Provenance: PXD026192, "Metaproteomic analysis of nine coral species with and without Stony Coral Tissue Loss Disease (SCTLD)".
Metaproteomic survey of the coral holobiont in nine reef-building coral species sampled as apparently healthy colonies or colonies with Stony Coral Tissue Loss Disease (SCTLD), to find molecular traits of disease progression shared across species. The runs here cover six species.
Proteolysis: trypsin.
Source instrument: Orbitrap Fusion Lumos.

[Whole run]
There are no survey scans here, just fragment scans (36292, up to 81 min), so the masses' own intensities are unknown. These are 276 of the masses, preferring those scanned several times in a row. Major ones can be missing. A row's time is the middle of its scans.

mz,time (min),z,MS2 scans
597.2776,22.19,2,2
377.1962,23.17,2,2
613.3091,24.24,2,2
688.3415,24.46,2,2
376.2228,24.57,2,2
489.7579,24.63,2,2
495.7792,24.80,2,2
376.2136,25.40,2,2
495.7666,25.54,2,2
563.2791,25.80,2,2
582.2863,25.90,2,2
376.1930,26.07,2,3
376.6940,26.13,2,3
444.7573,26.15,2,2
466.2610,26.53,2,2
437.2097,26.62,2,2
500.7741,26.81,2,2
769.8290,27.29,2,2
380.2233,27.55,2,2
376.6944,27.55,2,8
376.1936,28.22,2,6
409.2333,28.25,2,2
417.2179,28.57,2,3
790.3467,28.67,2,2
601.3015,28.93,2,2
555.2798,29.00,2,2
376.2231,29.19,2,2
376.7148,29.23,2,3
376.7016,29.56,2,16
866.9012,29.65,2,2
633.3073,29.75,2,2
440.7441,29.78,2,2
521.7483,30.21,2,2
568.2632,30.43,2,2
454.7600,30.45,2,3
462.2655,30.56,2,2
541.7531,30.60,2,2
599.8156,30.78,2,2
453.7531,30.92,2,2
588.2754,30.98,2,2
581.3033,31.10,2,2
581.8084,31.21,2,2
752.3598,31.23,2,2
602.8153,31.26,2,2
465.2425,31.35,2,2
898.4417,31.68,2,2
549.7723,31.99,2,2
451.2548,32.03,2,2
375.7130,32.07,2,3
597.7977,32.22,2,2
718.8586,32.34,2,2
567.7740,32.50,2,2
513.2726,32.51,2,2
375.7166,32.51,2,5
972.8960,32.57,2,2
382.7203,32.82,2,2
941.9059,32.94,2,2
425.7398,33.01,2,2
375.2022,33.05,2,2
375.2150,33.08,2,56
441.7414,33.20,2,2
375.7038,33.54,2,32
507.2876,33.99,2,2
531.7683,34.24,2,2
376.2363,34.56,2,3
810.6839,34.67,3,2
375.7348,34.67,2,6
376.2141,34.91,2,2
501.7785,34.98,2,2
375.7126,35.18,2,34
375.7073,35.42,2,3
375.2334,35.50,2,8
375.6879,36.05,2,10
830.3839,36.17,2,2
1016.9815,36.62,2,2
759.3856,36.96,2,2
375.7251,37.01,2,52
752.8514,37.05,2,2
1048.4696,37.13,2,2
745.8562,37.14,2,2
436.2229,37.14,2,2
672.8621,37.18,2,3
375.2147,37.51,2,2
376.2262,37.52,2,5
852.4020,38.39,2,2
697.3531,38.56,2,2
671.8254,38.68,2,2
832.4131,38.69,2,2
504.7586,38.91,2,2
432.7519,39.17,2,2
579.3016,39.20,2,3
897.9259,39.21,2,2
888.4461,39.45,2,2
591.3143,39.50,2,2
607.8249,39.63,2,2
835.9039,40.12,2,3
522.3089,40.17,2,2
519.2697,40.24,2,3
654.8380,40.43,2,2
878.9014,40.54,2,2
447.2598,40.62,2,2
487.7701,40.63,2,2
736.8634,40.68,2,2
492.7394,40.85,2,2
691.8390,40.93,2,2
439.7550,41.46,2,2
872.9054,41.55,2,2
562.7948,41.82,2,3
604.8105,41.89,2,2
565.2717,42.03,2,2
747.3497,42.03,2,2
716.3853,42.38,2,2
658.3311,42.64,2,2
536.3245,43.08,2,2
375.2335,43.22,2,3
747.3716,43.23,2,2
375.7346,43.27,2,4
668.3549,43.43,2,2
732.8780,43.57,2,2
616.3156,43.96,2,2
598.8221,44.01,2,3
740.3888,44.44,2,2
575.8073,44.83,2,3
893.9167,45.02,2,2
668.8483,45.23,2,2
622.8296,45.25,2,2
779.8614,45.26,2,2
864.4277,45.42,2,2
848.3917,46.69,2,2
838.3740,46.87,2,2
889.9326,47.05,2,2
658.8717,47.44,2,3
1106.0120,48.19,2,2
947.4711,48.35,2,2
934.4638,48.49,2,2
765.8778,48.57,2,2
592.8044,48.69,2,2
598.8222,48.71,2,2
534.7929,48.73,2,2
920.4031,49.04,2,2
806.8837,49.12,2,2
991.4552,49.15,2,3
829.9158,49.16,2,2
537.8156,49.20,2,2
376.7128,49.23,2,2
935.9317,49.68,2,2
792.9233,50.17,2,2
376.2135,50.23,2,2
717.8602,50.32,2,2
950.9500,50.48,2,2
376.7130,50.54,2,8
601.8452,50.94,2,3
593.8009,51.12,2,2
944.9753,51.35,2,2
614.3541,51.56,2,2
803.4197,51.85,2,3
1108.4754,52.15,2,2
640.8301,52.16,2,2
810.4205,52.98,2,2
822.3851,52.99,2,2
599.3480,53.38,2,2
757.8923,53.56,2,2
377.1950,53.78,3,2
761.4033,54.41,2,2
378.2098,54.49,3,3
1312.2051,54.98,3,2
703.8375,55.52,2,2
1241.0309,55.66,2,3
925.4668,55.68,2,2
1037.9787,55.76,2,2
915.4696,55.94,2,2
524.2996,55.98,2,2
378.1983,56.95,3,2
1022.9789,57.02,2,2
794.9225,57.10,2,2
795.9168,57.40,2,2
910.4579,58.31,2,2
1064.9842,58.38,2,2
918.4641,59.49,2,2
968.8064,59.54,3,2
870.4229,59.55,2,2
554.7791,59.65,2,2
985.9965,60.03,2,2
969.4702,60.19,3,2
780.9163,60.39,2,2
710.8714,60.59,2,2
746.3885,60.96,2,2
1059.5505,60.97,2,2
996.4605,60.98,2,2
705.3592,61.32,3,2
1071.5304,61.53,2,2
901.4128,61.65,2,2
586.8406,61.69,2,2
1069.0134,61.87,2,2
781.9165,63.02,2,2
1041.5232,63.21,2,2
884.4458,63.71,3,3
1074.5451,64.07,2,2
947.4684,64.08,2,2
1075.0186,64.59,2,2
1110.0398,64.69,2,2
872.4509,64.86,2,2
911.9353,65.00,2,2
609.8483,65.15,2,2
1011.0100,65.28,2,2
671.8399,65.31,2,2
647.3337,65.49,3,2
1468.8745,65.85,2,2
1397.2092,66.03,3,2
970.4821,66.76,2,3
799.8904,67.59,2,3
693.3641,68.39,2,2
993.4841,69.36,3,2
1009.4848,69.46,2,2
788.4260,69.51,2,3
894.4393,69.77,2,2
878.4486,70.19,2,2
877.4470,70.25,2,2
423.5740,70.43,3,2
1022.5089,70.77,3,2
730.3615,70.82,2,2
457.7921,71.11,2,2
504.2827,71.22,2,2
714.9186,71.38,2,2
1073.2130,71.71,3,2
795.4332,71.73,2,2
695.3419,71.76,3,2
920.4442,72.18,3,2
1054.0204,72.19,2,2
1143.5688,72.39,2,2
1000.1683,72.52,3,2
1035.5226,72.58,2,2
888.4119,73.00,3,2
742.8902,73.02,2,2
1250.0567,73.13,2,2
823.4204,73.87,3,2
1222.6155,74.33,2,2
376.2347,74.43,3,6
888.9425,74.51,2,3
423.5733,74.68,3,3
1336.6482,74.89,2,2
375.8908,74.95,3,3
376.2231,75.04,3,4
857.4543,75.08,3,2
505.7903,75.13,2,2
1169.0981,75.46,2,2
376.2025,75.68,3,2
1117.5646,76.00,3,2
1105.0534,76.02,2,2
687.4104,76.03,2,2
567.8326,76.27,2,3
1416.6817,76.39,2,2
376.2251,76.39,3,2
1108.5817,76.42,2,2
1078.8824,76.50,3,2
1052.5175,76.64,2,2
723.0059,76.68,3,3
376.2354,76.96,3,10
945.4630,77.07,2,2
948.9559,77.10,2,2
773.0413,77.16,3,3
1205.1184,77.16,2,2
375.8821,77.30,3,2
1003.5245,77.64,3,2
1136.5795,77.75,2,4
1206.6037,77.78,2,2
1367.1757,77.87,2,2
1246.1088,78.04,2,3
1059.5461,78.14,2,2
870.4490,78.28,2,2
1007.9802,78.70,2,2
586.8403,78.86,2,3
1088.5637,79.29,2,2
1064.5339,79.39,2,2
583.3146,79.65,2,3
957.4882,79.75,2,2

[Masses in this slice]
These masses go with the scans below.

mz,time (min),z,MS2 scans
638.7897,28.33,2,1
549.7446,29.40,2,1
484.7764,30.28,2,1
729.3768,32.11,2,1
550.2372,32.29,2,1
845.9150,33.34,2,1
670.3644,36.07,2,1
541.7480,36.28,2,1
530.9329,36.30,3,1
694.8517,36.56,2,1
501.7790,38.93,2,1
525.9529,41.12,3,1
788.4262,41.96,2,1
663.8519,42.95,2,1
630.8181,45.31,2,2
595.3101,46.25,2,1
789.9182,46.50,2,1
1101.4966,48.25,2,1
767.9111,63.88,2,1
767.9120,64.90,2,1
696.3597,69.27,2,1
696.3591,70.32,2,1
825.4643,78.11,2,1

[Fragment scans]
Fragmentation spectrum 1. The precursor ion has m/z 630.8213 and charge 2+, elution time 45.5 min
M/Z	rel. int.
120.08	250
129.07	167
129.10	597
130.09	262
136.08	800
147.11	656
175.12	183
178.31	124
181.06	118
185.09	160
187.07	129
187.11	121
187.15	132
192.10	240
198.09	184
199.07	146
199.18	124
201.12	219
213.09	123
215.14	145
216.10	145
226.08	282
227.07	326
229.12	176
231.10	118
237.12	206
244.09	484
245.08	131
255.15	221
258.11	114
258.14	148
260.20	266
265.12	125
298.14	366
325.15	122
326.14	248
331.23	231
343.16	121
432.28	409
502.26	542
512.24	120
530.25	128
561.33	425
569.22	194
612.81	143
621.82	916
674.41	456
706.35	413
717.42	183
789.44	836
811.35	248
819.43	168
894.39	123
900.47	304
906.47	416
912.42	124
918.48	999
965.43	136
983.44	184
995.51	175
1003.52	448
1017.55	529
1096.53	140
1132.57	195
Proposed peptides: {"QDVEDLETALK": "99%"}
Marked peaks:
147.11 y1
260.20 y2
331.23 y3
432.28 y4
561.33 y5
674.41 y6
789.44 y7
918.48 y8
1017.55 y9
1132.57 y10
244.09 b2
343.16 b3
129.10 y1-H2O
130.09 y1-NH3
900.47 y8-H2O
226.08 b2-H2O
227.07 b2-NH3
325.15 b3-H2O
326.14 b3-NH3
569.22 b5-H2O
811.35 b7-H2O
983.44 b9-H2O
216.10 a2
621.82 prec-H2O(2+)
201.12 int VE-CO
213.09 int ET-H2O
229.12 int VE
231.10 int ET
245.08 int ED

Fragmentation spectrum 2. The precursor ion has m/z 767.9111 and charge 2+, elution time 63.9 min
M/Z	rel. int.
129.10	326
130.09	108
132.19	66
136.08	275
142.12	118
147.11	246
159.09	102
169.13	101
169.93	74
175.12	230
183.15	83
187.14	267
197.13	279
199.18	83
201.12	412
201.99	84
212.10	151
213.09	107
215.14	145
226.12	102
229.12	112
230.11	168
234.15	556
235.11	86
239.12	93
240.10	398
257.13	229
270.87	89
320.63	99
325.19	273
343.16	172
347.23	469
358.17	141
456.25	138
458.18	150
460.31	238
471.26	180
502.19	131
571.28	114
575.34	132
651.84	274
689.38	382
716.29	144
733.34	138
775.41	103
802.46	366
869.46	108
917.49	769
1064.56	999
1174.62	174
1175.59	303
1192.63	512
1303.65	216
Proposed peptides: {"LTQQFDLNDILSK": "99%"}
Marked peaks:
147.11 y1
234.15 y2
347.23 y3
460.31 y4
575.34 y5
689.38 y6
802.46 y7
917.49 y8
1064.56 y9
1192.63 y10
215.14 b2
471.26 b4
129.10 y1-H2O
130.09 y1-NH3
1174.62 y10-H2O
1175.59 y10-NH3
1303.65 y11-NH3
651.84 y11-H2O(2+)
197.13 b2-H2O
325.19 b3-H2O
187.14 a2
201.12 int LS
212.10 int TQ-H2O
229.12 int DL
230.11 int TQ
257.13 int QQ
343.16 int DLN
358.17 int TQQ
456.25 int LNDI

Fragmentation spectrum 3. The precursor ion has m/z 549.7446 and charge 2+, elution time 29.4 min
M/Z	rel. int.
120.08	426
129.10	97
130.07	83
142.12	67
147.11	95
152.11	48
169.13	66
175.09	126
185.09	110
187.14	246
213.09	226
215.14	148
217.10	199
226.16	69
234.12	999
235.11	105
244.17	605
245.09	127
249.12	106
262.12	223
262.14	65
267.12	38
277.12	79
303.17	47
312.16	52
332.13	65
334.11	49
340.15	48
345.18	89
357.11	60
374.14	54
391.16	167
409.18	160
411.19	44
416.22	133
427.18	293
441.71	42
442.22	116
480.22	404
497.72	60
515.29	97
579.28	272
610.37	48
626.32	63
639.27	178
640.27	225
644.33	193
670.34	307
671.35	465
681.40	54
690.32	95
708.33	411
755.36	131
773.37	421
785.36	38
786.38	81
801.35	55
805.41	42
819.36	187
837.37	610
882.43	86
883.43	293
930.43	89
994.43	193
Proposed peptides: {"NFEEVAM(+15.99)DK": "99%"}
Marked peaks:
147.11 y1
262.14 y2
409.18 y3
480.22 y4
579.28 y5
708.33 y6
837.37 y7
262.12 b2
391.16 b3
690.32 b6
129.10 y1-H2O
345.18 y3-CH4SO
416.22 y4-CH4SO
515.29 y5-CH4SO
644.33 y6-CH4SO
773.37 y7-CH4SO
819.36 y7-H2O
245.09 b2-NH3
374.14 b3-NH3
234.12 a2
334.11 int AM(+15.99)D
120.08 imm(F)

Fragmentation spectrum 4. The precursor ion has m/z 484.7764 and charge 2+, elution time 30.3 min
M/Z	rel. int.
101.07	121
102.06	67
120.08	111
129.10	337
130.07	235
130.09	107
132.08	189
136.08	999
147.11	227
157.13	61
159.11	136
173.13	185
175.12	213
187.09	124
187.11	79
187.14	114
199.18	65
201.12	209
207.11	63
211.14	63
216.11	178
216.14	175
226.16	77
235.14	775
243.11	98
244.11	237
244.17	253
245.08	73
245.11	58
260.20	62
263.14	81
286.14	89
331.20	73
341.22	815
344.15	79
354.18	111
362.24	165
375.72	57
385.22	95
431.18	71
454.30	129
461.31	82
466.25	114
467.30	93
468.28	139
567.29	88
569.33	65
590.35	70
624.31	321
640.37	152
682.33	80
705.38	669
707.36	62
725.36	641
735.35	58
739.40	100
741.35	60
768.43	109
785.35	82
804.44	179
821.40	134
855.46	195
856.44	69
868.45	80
Proposed peptides: {"LSQADLPPK": "99%"}
Marked peaks:
147.11 y1
244.17 y2
341.22 y3
454.30 y4
569.33 y5
640.37 y6
768.43 y7
855.46 y8
201.12 b2
129.10 y1-H2O
130.09 y1-NH3
226.16 y2-H2O
375.72 y7-H2O(2+)
173.13 a2
101.07 imm(Q)

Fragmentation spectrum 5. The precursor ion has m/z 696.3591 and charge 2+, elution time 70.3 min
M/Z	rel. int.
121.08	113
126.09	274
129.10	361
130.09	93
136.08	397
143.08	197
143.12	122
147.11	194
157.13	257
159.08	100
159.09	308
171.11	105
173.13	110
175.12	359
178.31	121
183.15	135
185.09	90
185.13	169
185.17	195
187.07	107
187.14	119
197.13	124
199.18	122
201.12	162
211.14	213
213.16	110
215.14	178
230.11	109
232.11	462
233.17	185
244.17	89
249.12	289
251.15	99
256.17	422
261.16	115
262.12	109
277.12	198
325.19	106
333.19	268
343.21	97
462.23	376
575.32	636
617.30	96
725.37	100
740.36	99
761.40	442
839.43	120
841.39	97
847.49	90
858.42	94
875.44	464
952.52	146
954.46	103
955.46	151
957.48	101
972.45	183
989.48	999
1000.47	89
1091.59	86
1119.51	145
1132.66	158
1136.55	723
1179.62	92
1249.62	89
Proposed peptides: {"AALFNNWLESAR": "99%"}
Marked peaks:
175.12 y1
333.19 y3
462.23 y4
575.32 y5
761.40 y6
875.44 y7
989.48 y8
1136.55 y9
1249.62 y10
143.08 b2
256.17 b3
972.45 y8-NH3
157.13 int AL-CO
159.08 int SA
185.13 int AL
233.17 int LF-CO
261.16 int LF
262.12 int FN
159.09 imm(W)

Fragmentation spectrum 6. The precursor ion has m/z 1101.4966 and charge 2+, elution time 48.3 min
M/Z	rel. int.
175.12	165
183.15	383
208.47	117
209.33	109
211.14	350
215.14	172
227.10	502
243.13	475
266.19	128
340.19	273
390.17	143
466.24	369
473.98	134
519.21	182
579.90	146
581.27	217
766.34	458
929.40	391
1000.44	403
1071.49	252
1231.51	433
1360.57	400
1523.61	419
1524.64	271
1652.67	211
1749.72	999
Proposed peptides: {"IEPLPEYEC(+57.02)AAYGQDQYR": "99%"}
Marked peaks:
175.12 y1
466.24 y3
581.27 y4
766.34 y6
929.40 y7
1000.44 y8
1071.49 y9
1231.51 y10
1360.57 y11
1523.61 y12
1652.67 y13
1749.72 y14
243.13 b2
340.19 b3
215.14 a2
183.15 int PL-CO
211.14 int PL
227.10 int EP
519.21 int PEYE

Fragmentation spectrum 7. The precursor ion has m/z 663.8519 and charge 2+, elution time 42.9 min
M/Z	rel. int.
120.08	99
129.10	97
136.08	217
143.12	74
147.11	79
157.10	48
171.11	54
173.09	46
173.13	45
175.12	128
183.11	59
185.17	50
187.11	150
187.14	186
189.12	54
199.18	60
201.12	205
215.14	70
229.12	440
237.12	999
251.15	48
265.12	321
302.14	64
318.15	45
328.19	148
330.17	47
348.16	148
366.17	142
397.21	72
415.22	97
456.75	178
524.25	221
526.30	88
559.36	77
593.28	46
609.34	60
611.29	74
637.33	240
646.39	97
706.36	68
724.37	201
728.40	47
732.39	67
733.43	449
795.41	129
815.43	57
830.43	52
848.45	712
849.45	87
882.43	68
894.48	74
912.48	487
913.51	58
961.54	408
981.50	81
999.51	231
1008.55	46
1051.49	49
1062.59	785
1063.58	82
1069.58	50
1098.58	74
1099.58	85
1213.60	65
Proposed peptides: {"LDVSPSTTHISAV": "99%"}
Marked peaks:
189.12 y2
526.30 y5
728.40 y7
815.43 y8
912.48 y9
456.75 y9(2+)
999.51 y10
1098.58 y11
1213.60 y12
229.12 b2
328.19 b3
415.22 b4
171.11 y2-H2O
609.34 y6-H2O
894.48 y9-H2O
981.50 y10-H2O
397.21 b4-H2O
201.12 a2
302.14 int DVS
524.25 int PSTTH
637.33 int PSTTHI
1099.58 y11+i

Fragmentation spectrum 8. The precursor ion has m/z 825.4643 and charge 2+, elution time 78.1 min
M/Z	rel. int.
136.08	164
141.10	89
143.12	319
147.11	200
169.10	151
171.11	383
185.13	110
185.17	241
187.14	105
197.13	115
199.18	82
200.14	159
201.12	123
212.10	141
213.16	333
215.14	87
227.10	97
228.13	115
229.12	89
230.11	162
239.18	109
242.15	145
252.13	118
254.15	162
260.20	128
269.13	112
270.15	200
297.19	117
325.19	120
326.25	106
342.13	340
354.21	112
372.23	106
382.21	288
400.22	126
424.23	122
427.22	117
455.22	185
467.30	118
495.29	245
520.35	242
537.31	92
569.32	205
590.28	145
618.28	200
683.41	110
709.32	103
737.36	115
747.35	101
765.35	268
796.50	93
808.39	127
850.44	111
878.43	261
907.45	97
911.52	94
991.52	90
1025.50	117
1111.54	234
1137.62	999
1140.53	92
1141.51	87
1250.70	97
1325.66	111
Proposed peptides: {"GLAGTLPEDLYFLIK": "99%"}
Marked peaks:
147.11 y1
260.20 y2
520.35 y4
683.41 y5
796.50 y6
911.52 y7
1137.62 y9
569.32 y9(2+)
1250.70 y10
171.11 b2
242.15 b3
400.22 b5
382.21 b5-H2O
495.29 b6-H2O
143.12 a2
372.23 a5
212.10 int AGT-H2O
230.11 int AGT
342.13 int PED
424.23 int LYF
455.22 int LPED
537.31 int LYFL
618.28 int PEDLY
765.35 int PEDLYF
136.08 imm(Y)

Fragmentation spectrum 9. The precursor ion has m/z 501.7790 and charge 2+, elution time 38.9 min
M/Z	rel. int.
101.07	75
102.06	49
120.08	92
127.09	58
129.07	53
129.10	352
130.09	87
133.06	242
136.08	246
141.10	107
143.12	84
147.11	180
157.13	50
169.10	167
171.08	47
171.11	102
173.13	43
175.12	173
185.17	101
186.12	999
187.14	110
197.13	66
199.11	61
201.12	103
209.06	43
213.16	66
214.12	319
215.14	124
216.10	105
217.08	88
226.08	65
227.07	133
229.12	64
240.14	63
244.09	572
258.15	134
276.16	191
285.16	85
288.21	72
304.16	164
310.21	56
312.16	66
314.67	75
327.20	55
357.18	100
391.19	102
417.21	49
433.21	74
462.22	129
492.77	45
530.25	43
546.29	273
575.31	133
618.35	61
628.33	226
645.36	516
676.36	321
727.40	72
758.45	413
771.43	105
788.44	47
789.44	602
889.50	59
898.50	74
Proposed peptides: {"NVLTLADEK": "99%"}
Marked peaks:
147.11 y1
276.16 y2
391.19 y3
462.22 y4
575.31 y5
676.36 y6
789.44 y7
214.12 b2
327.20 b3
727.40 b7
129.10 y1-H2O
130.09 y1-NH3
258.15 y2-H2O
771.43 y7-H2O
186.12 a2
492.77 prec-H2O(2+)
102.06 imm(E)

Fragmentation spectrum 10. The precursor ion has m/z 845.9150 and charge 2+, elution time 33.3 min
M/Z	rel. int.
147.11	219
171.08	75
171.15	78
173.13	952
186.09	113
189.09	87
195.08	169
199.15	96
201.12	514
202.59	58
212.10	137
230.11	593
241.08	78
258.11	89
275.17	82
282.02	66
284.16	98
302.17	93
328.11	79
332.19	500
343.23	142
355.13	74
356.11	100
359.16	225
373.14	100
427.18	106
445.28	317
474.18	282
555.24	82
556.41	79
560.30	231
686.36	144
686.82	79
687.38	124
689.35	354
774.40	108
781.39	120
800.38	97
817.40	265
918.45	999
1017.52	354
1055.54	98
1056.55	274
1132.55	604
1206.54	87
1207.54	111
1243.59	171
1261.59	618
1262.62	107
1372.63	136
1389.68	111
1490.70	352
Proposed peptides: {"TVTQEDVTQEDLGGAK": "99%"}
Marked peaks:
147.11 y1
275.17 y3
332.19 y4
445.28 y5
560.30 y6
689.35 y7
817.40 y8
918.45 y9
1017.52 y10
1132.55 y11
1261.59 y12
1490.70 y14
201.12 b2
302.17 b3
800.38 y8-NH3
1243.59 y12-H2O
1372.63 y13-NH3
686.82 y13-NH3(2+)
284.16 b3-H2O
173.13 a2
186.09 int GGA
212.10 int TQ-H2O
230.11 int TQ
258.11 int QE
355.13 int QED-H2O
359.16 int TQE
373.14 int QED
474.18 int TQED

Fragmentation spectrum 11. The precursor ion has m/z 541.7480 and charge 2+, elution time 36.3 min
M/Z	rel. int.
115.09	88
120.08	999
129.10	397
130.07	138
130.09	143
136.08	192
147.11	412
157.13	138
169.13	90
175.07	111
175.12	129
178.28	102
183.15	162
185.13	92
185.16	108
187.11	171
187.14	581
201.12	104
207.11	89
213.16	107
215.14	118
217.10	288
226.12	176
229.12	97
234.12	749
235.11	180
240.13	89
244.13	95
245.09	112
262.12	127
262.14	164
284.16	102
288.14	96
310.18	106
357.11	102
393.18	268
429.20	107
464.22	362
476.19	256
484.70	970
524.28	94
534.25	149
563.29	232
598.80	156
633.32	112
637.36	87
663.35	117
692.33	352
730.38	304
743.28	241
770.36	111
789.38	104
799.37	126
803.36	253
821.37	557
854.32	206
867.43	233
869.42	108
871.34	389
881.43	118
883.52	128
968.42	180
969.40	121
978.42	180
Compared with scan 3, this peptide measures about 15.99 Da lighter. Shared peaks include that scan's b2, y1 and y2. Moved by the same mass: that scan's y3 to 393.18, y4 to 464.22, y5 to 563.29, y6 to 692.33, y7 to 821.37.
Proposed peptides: {"NFEEVAMDK": "99%"}
Marked peaks:
147.11 y1
262.14 y2
393.18 y3
464.22 y4
563.29 y5
692.33 y6
821.37 y7
262.12 b2
129.10 y1-H2O
130.09 y1-NH3
244.13 y2-H2O
803.36 y7-H2O
245.09 b2-NH3
234.12 a2
120.08 imm(F)

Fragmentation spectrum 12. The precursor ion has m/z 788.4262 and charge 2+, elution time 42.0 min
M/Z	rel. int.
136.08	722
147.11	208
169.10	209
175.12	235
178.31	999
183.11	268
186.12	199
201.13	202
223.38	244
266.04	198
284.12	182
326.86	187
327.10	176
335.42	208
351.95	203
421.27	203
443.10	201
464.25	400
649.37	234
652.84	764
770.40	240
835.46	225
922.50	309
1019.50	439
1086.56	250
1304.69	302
Proposed peptides: {"VTAPEGVSSVGKPYGK": "90%"}
Marked peaks:
147.11 y1
464.25 y4
649.37 y6
835.46 y8
922.50 y9
1304.69 y13
652.84 y13(2+)
201.13 b2
186.12 y2-H2O
183.11 b2-H2O
169.10 int AP
284.12 int PEG
136.08 imm(Y)

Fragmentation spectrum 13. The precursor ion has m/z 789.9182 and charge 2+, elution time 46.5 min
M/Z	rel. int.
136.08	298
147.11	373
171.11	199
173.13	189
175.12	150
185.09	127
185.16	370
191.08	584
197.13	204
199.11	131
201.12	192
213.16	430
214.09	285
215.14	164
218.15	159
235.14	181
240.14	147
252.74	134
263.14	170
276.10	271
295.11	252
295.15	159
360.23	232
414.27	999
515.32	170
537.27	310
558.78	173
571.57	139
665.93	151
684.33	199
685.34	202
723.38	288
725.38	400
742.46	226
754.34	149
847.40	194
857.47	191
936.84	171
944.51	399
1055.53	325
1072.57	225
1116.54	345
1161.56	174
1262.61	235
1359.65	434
Proposed peptides: {"VLFM(+15.99)QSDGGLTPVAK": "99%"}
Marked peaks:
147.11 y1
218.15 y2
414.27 y4
515.32 y5
742.46 y8
857.47 y9
944.51 y10
1072.57 y11
213.16 b2
360.23 b3
1262.61 b12
201.12 y2-NH3
1055.53 y11-NH3
185.16 a2

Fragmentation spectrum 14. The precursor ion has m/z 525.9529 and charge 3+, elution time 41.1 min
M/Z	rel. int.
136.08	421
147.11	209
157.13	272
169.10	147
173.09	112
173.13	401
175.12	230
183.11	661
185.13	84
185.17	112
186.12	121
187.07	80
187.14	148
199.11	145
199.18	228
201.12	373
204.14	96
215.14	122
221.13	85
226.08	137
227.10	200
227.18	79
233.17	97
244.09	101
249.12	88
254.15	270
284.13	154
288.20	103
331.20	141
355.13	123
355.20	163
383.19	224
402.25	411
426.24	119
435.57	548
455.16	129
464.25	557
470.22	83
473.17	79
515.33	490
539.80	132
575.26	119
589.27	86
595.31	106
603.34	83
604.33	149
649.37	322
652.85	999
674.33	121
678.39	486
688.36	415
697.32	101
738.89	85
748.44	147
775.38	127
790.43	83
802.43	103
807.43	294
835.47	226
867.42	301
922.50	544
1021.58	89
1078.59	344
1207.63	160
The same neutral mass as scan 12, in a different charge state. Recurring here: scan 12's b2, y1, y4, y6, y8, y9 and y13(2+).
Proposed peptides: {"VTAPEGVSSVGKPYGK": "99%"}
Marked peaks:
147.11 y1
204.14 y2
464.25 y4
649.37 y6
748.44 y7
835.47 y8
922.50 y9
1021.58 y10
1078.59 y11
539.80 y11(2+)
1207.63 y12
604.33 y12(2+)
652.85 y13(2+)
435.57 y13(3+)
688.36 y14(2+)
738.89 y15(2+)
201.12 b2
186.12 y2-H2O
595.31 y12-H2O(2+)
183.11 b2-H2O
254.15 b3-H2O
173.13 a2
169.10 int AP
173.09 int TA
187.07 int EG
199.11 int PE-CO
227.10 int PE
284.13 int PEG
383.19 int PEGV
470.22 int PEGVS
136.08 imm(Y)

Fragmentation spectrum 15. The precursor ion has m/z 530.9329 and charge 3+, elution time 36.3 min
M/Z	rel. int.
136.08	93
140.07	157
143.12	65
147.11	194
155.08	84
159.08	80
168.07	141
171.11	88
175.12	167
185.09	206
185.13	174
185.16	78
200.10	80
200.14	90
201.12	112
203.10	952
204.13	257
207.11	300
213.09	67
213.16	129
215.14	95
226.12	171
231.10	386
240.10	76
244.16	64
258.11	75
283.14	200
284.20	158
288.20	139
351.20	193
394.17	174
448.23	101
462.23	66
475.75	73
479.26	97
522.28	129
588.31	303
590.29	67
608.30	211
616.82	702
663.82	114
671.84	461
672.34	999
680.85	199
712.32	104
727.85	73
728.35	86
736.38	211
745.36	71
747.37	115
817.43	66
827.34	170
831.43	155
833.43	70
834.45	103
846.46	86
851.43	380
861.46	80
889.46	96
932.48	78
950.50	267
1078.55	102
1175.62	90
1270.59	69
Proposed peptides: {"TEQGPQVDKTQFGR": "90%"}
Marked peaks:
175.12 y1
608.30 y5
851.43 y7
950.50 y8
475.75 y8(2+)
1078.55 y9
1175.62 y10
588.31 y10(2+)
616.82 y11(2+)
680.85 y12(2+)
745.36 y13(2+)
231.10 b2
590.29 y5-H2O
833.43 y7-H2O
932.48 y8-H2O
671.84 y12-H2O(2+)
672.34 y12-NH3(2+)
213.09 b2-H2O
203.10 a2
155.08 int GP
226.12 int PQ

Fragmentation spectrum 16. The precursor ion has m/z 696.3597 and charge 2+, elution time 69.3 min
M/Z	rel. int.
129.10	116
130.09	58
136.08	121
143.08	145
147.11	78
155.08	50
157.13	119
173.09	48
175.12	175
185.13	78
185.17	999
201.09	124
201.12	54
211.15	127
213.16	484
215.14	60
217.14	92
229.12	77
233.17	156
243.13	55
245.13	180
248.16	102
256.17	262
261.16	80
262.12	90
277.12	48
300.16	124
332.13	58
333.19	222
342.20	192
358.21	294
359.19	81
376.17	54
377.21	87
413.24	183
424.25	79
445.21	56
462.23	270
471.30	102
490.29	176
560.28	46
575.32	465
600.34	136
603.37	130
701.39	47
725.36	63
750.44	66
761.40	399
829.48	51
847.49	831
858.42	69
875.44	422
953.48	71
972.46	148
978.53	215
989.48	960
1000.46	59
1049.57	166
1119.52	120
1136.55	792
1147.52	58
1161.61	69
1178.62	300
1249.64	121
Same precursor as scan 5. Recurring here: that scan's y3, y4, y5, y6, y7, y8, y9 and y10.
Proposed peptides: {"AALFNNWLESAR": "99%"}
Marked peaks:
175.12 y1
333.19 y3
462.23 y4
575.32 y5
761.40 y6
875.44 y7
989.48 y8
1136.55 y9
1249.64 y10
143.08 b2
256.17 b3
858.42 y7-NH3
972.46 y8-NH3
1119.52 y9-NH3
376.17 int FNN

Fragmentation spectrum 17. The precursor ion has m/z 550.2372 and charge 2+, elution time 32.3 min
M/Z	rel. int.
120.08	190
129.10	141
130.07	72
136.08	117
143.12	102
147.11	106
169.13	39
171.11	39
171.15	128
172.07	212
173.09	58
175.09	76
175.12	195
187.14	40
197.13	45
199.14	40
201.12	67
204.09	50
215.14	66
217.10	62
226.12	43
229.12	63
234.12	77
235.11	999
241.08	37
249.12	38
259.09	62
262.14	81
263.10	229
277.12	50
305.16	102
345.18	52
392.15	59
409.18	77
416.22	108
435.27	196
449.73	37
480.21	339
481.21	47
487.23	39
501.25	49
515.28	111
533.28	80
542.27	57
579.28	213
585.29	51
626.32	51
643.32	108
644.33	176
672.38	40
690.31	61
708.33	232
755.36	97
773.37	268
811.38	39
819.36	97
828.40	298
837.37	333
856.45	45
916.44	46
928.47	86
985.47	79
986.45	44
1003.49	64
Against scan 3, the neutral mass is about 0.99 Da heavier. The peaks in common include that scan's y1, y2, y3, y4, y5, y6 and y7. Moved by the same mass: scan 3's b2 to 263.10, b3 to 392.15.
Proposed peptides: {"N(+0.98)FEEVAM(+15.99)DK": "98%"}
Marked peaks:
147.11 y1
262.14 y2
409.18 y3
480.21 y4
579.28 y5
708.33 y6
837.37 y7
263.10 b2
392.15 b3
129.10 y1-H2O
345.18 y3-CH4SO
416.22 y4-CH4SO
515.28 y5-CH4SO
644.33 y6-CH4SO
690.31 y6-H2O
773.37 y7-CH4SO
819.36 y7-H2O
235.11 a2
143.12 int VA-CO
171.11 int VA
201.12 int EV-CO
229.12 int EV
241.08 int EE-H2O
249.12 int FE-CO
259.09 int EE
277.12 int FE
120.08 imm(F)

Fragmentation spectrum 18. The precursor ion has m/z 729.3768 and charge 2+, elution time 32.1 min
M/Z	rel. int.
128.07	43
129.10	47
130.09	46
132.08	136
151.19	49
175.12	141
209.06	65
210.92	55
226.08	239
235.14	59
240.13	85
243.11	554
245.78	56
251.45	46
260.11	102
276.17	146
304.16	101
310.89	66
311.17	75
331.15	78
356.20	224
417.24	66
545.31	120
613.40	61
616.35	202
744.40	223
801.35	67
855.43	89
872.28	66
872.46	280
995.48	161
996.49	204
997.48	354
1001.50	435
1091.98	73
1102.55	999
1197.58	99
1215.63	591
Proposed peptides: {"NQLTEQQAQLER": "99%"}
Marked peaks:
175.12 y1
304.16 y2
417.24 y3
545.31 y4
616.35 y5
744.40 y6
872.46 y7
1001.50 y8
1102.55 y9
1215.63 y10
243.11 b2
356.20 b3
855.43 y7-NH3
226.08 b2-NH3

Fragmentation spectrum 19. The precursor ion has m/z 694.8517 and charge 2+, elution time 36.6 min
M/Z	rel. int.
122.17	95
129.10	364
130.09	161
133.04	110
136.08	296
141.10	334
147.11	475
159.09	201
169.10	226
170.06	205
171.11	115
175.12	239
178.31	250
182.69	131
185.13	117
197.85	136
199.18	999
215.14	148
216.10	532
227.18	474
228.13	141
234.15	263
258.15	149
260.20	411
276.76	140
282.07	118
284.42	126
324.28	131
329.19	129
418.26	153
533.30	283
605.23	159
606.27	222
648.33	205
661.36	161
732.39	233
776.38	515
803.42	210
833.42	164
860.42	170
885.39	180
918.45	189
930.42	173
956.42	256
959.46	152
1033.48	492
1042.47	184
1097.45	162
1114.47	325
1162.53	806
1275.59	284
Proposed peptides: {"ILEDDAAENAISK": "99%"}
Marked peaks:
147.11 y1
234.15 y2
418.26 y4
661.36 y6
732.39 y7
803.42 y8
918.45 y9
1033.48 y10
1162.53 y11
1275.59 y12
227.18 b2
1042.47 b10
129.10 y1-H2O
130.09 y1-NH3
199.18 a2

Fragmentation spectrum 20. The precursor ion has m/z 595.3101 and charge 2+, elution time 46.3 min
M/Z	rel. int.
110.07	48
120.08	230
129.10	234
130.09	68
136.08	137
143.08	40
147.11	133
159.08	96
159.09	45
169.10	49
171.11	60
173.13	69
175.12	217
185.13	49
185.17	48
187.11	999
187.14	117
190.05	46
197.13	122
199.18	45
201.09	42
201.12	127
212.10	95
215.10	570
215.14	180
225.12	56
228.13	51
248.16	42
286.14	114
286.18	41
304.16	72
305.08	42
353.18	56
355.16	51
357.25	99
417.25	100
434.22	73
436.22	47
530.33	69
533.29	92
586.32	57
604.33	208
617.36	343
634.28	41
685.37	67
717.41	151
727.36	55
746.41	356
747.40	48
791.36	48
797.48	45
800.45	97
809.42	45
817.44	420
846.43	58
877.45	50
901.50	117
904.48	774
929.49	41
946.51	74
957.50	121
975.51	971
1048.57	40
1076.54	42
Proposed peptides: {"DVASAESLLER": "99%"}
Marked peaks:
175.12 y1
304.16 y2
417.25 y3
530.33 y4
617.36 y5
746.41 y6
817.44 y7
904.48 y8
975.51 y9
215.10 b2
286.14 b3
957.50 y9-H2O
355.16 b4-H2O
187.11 a2
159.08 int AS
171.11 int VA
173.13 int SL-CO
201.09 int AE
201.12 int SL

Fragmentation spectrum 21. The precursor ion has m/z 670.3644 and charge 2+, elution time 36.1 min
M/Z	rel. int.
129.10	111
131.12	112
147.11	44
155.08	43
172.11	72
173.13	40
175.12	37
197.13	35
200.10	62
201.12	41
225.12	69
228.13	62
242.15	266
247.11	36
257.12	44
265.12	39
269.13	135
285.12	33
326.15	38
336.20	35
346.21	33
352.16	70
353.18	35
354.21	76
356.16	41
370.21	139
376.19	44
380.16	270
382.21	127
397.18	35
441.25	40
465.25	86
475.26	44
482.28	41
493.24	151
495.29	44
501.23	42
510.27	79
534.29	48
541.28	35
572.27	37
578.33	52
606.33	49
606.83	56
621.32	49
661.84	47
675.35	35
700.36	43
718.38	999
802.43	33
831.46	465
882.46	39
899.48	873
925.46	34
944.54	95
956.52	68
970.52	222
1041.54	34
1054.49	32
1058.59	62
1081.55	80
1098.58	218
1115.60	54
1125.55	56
Proposed peptides: {"LQQAPMPVVSNR": "99%"}
Marked peaks:
175.12 y1
376.19 y3
475.26 y4
336.20 y6(2+)
802.43 y7
899.48 y8
970.52 y9
1098.58 y10
242.15 b2
370.21 b3
441.25 b4
882.46 y8-NH3
1081.55 y10-NH3
541.28 y10-NH3(2+)
225.12 b2-NH3
353.18 b3-NH3
661.84 prec-NH3(2+)

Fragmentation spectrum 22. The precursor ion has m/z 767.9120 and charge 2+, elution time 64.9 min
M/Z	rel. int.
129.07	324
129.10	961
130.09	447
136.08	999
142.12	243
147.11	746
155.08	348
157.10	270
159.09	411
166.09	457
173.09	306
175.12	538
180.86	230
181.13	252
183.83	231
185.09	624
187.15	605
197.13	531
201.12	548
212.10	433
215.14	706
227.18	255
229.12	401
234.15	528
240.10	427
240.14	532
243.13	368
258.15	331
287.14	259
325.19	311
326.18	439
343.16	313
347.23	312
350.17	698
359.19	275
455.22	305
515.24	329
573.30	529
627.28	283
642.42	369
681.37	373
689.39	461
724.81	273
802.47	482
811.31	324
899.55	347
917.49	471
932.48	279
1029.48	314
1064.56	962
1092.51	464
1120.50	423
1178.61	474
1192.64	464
Same precursor as scan 2. The peaks in common include that scan's y1, y2, y3, y6, y7, y8, y9 and y10.
Proposed peptides: {"LTQQFDLNDILSK": "99%"}
Marked peaks:
147.11 y1
234.15 y2
347.23 y3
689.39 y6
802.47 y7
917.49 y8
1064.56 y9
1192.64 y10
215.14 b2
129.10 y1-H2O
130.09 y1-NH3
197.13 b2-H2O
325.19 b3-H2O
326.18 b3-NH3
187.15 a2
343.16 int DLN

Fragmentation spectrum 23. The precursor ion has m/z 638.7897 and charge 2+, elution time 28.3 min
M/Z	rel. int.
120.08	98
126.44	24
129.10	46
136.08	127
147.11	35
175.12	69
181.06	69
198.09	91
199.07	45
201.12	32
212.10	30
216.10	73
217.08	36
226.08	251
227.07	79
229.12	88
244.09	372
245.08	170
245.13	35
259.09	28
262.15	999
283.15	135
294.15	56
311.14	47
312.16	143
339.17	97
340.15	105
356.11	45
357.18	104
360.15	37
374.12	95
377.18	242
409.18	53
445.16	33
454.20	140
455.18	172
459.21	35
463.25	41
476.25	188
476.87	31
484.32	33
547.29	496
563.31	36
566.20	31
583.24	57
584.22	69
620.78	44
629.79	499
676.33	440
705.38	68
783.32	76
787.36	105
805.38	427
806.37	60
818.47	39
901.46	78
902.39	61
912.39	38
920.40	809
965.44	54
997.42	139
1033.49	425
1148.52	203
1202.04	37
Proposed peptides: {"QDIDEEAVDSR": "75%"}
Marked peaks:
175.12 y1
262.15 y2
377.18 y3
476.25 y4
547.29 y5
676.33 y6
805.38 y7
920.40 y8
1033.49 y9
1148.52 y10
244.09 b2
357.18 b3
245.13 y2-NH3
360.15 y3-NH3
787.36 y7-H2O
902.39 y8-H2O
226.08 b2-H2O
227.07 b2-NH3
339.17 b3-H2O
340.15 b3-NH3
454.20 b4-H2O
455.18 b4-NH3
583.24 b5-H2O
584.22 b5-NH3
783.32 b7-H2O
997.42 b9-H2O
216.10 a2
629.79 prec-H2O(2+)
201.12 int DI-CO
217.08 int DE-CO
229.12 int DI
245.08 int DE
259.09 int EE
356.11 int DEE-H2O
374.12 int DEE
445.16 int DEEA

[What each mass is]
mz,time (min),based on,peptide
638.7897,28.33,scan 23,QDIDEEAVDSR (uncertain)
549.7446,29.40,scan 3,NFEEVAM(+15.99)DK
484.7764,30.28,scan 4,LSQADLPPK
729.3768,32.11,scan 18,NQLTEQQAQLER
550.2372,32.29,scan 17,N(+0.98)FEEVAM(+15.99)DK
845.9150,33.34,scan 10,TVTQEDVTQEDLGGAK
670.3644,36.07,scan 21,LQQAPMPVVSNR
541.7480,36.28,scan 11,NFEEVAMDK
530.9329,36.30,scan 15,TEQGPQVDKTQFGR
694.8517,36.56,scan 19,ILEDDAAENAISK
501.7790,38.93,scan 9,NVLTLADEK
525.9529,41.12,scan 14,VTAPEGVSSVGKPYGK
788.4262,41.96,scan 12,VTAPEGVSSVGKPYGK
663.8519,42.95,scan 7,LDVSPSTTHISAV
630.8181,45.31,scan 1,QDVEDLETALK
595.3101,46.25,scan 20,DVASAESLLER
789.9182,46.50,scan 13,VLFM(+15.99)QSDGGLTPVAK
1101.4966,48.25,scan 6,IEPLPEYEC(+57.02)AAYGQDQYR
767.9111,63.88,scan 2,LTQQFDLNDILSK
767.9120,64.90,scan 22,LTQQFDLNDILSK
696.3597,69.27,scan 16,AALFNNWLESAR
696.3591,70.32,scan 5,AALFNNWLESAR
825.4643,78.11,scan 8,GLAGTLPEDLYFLIK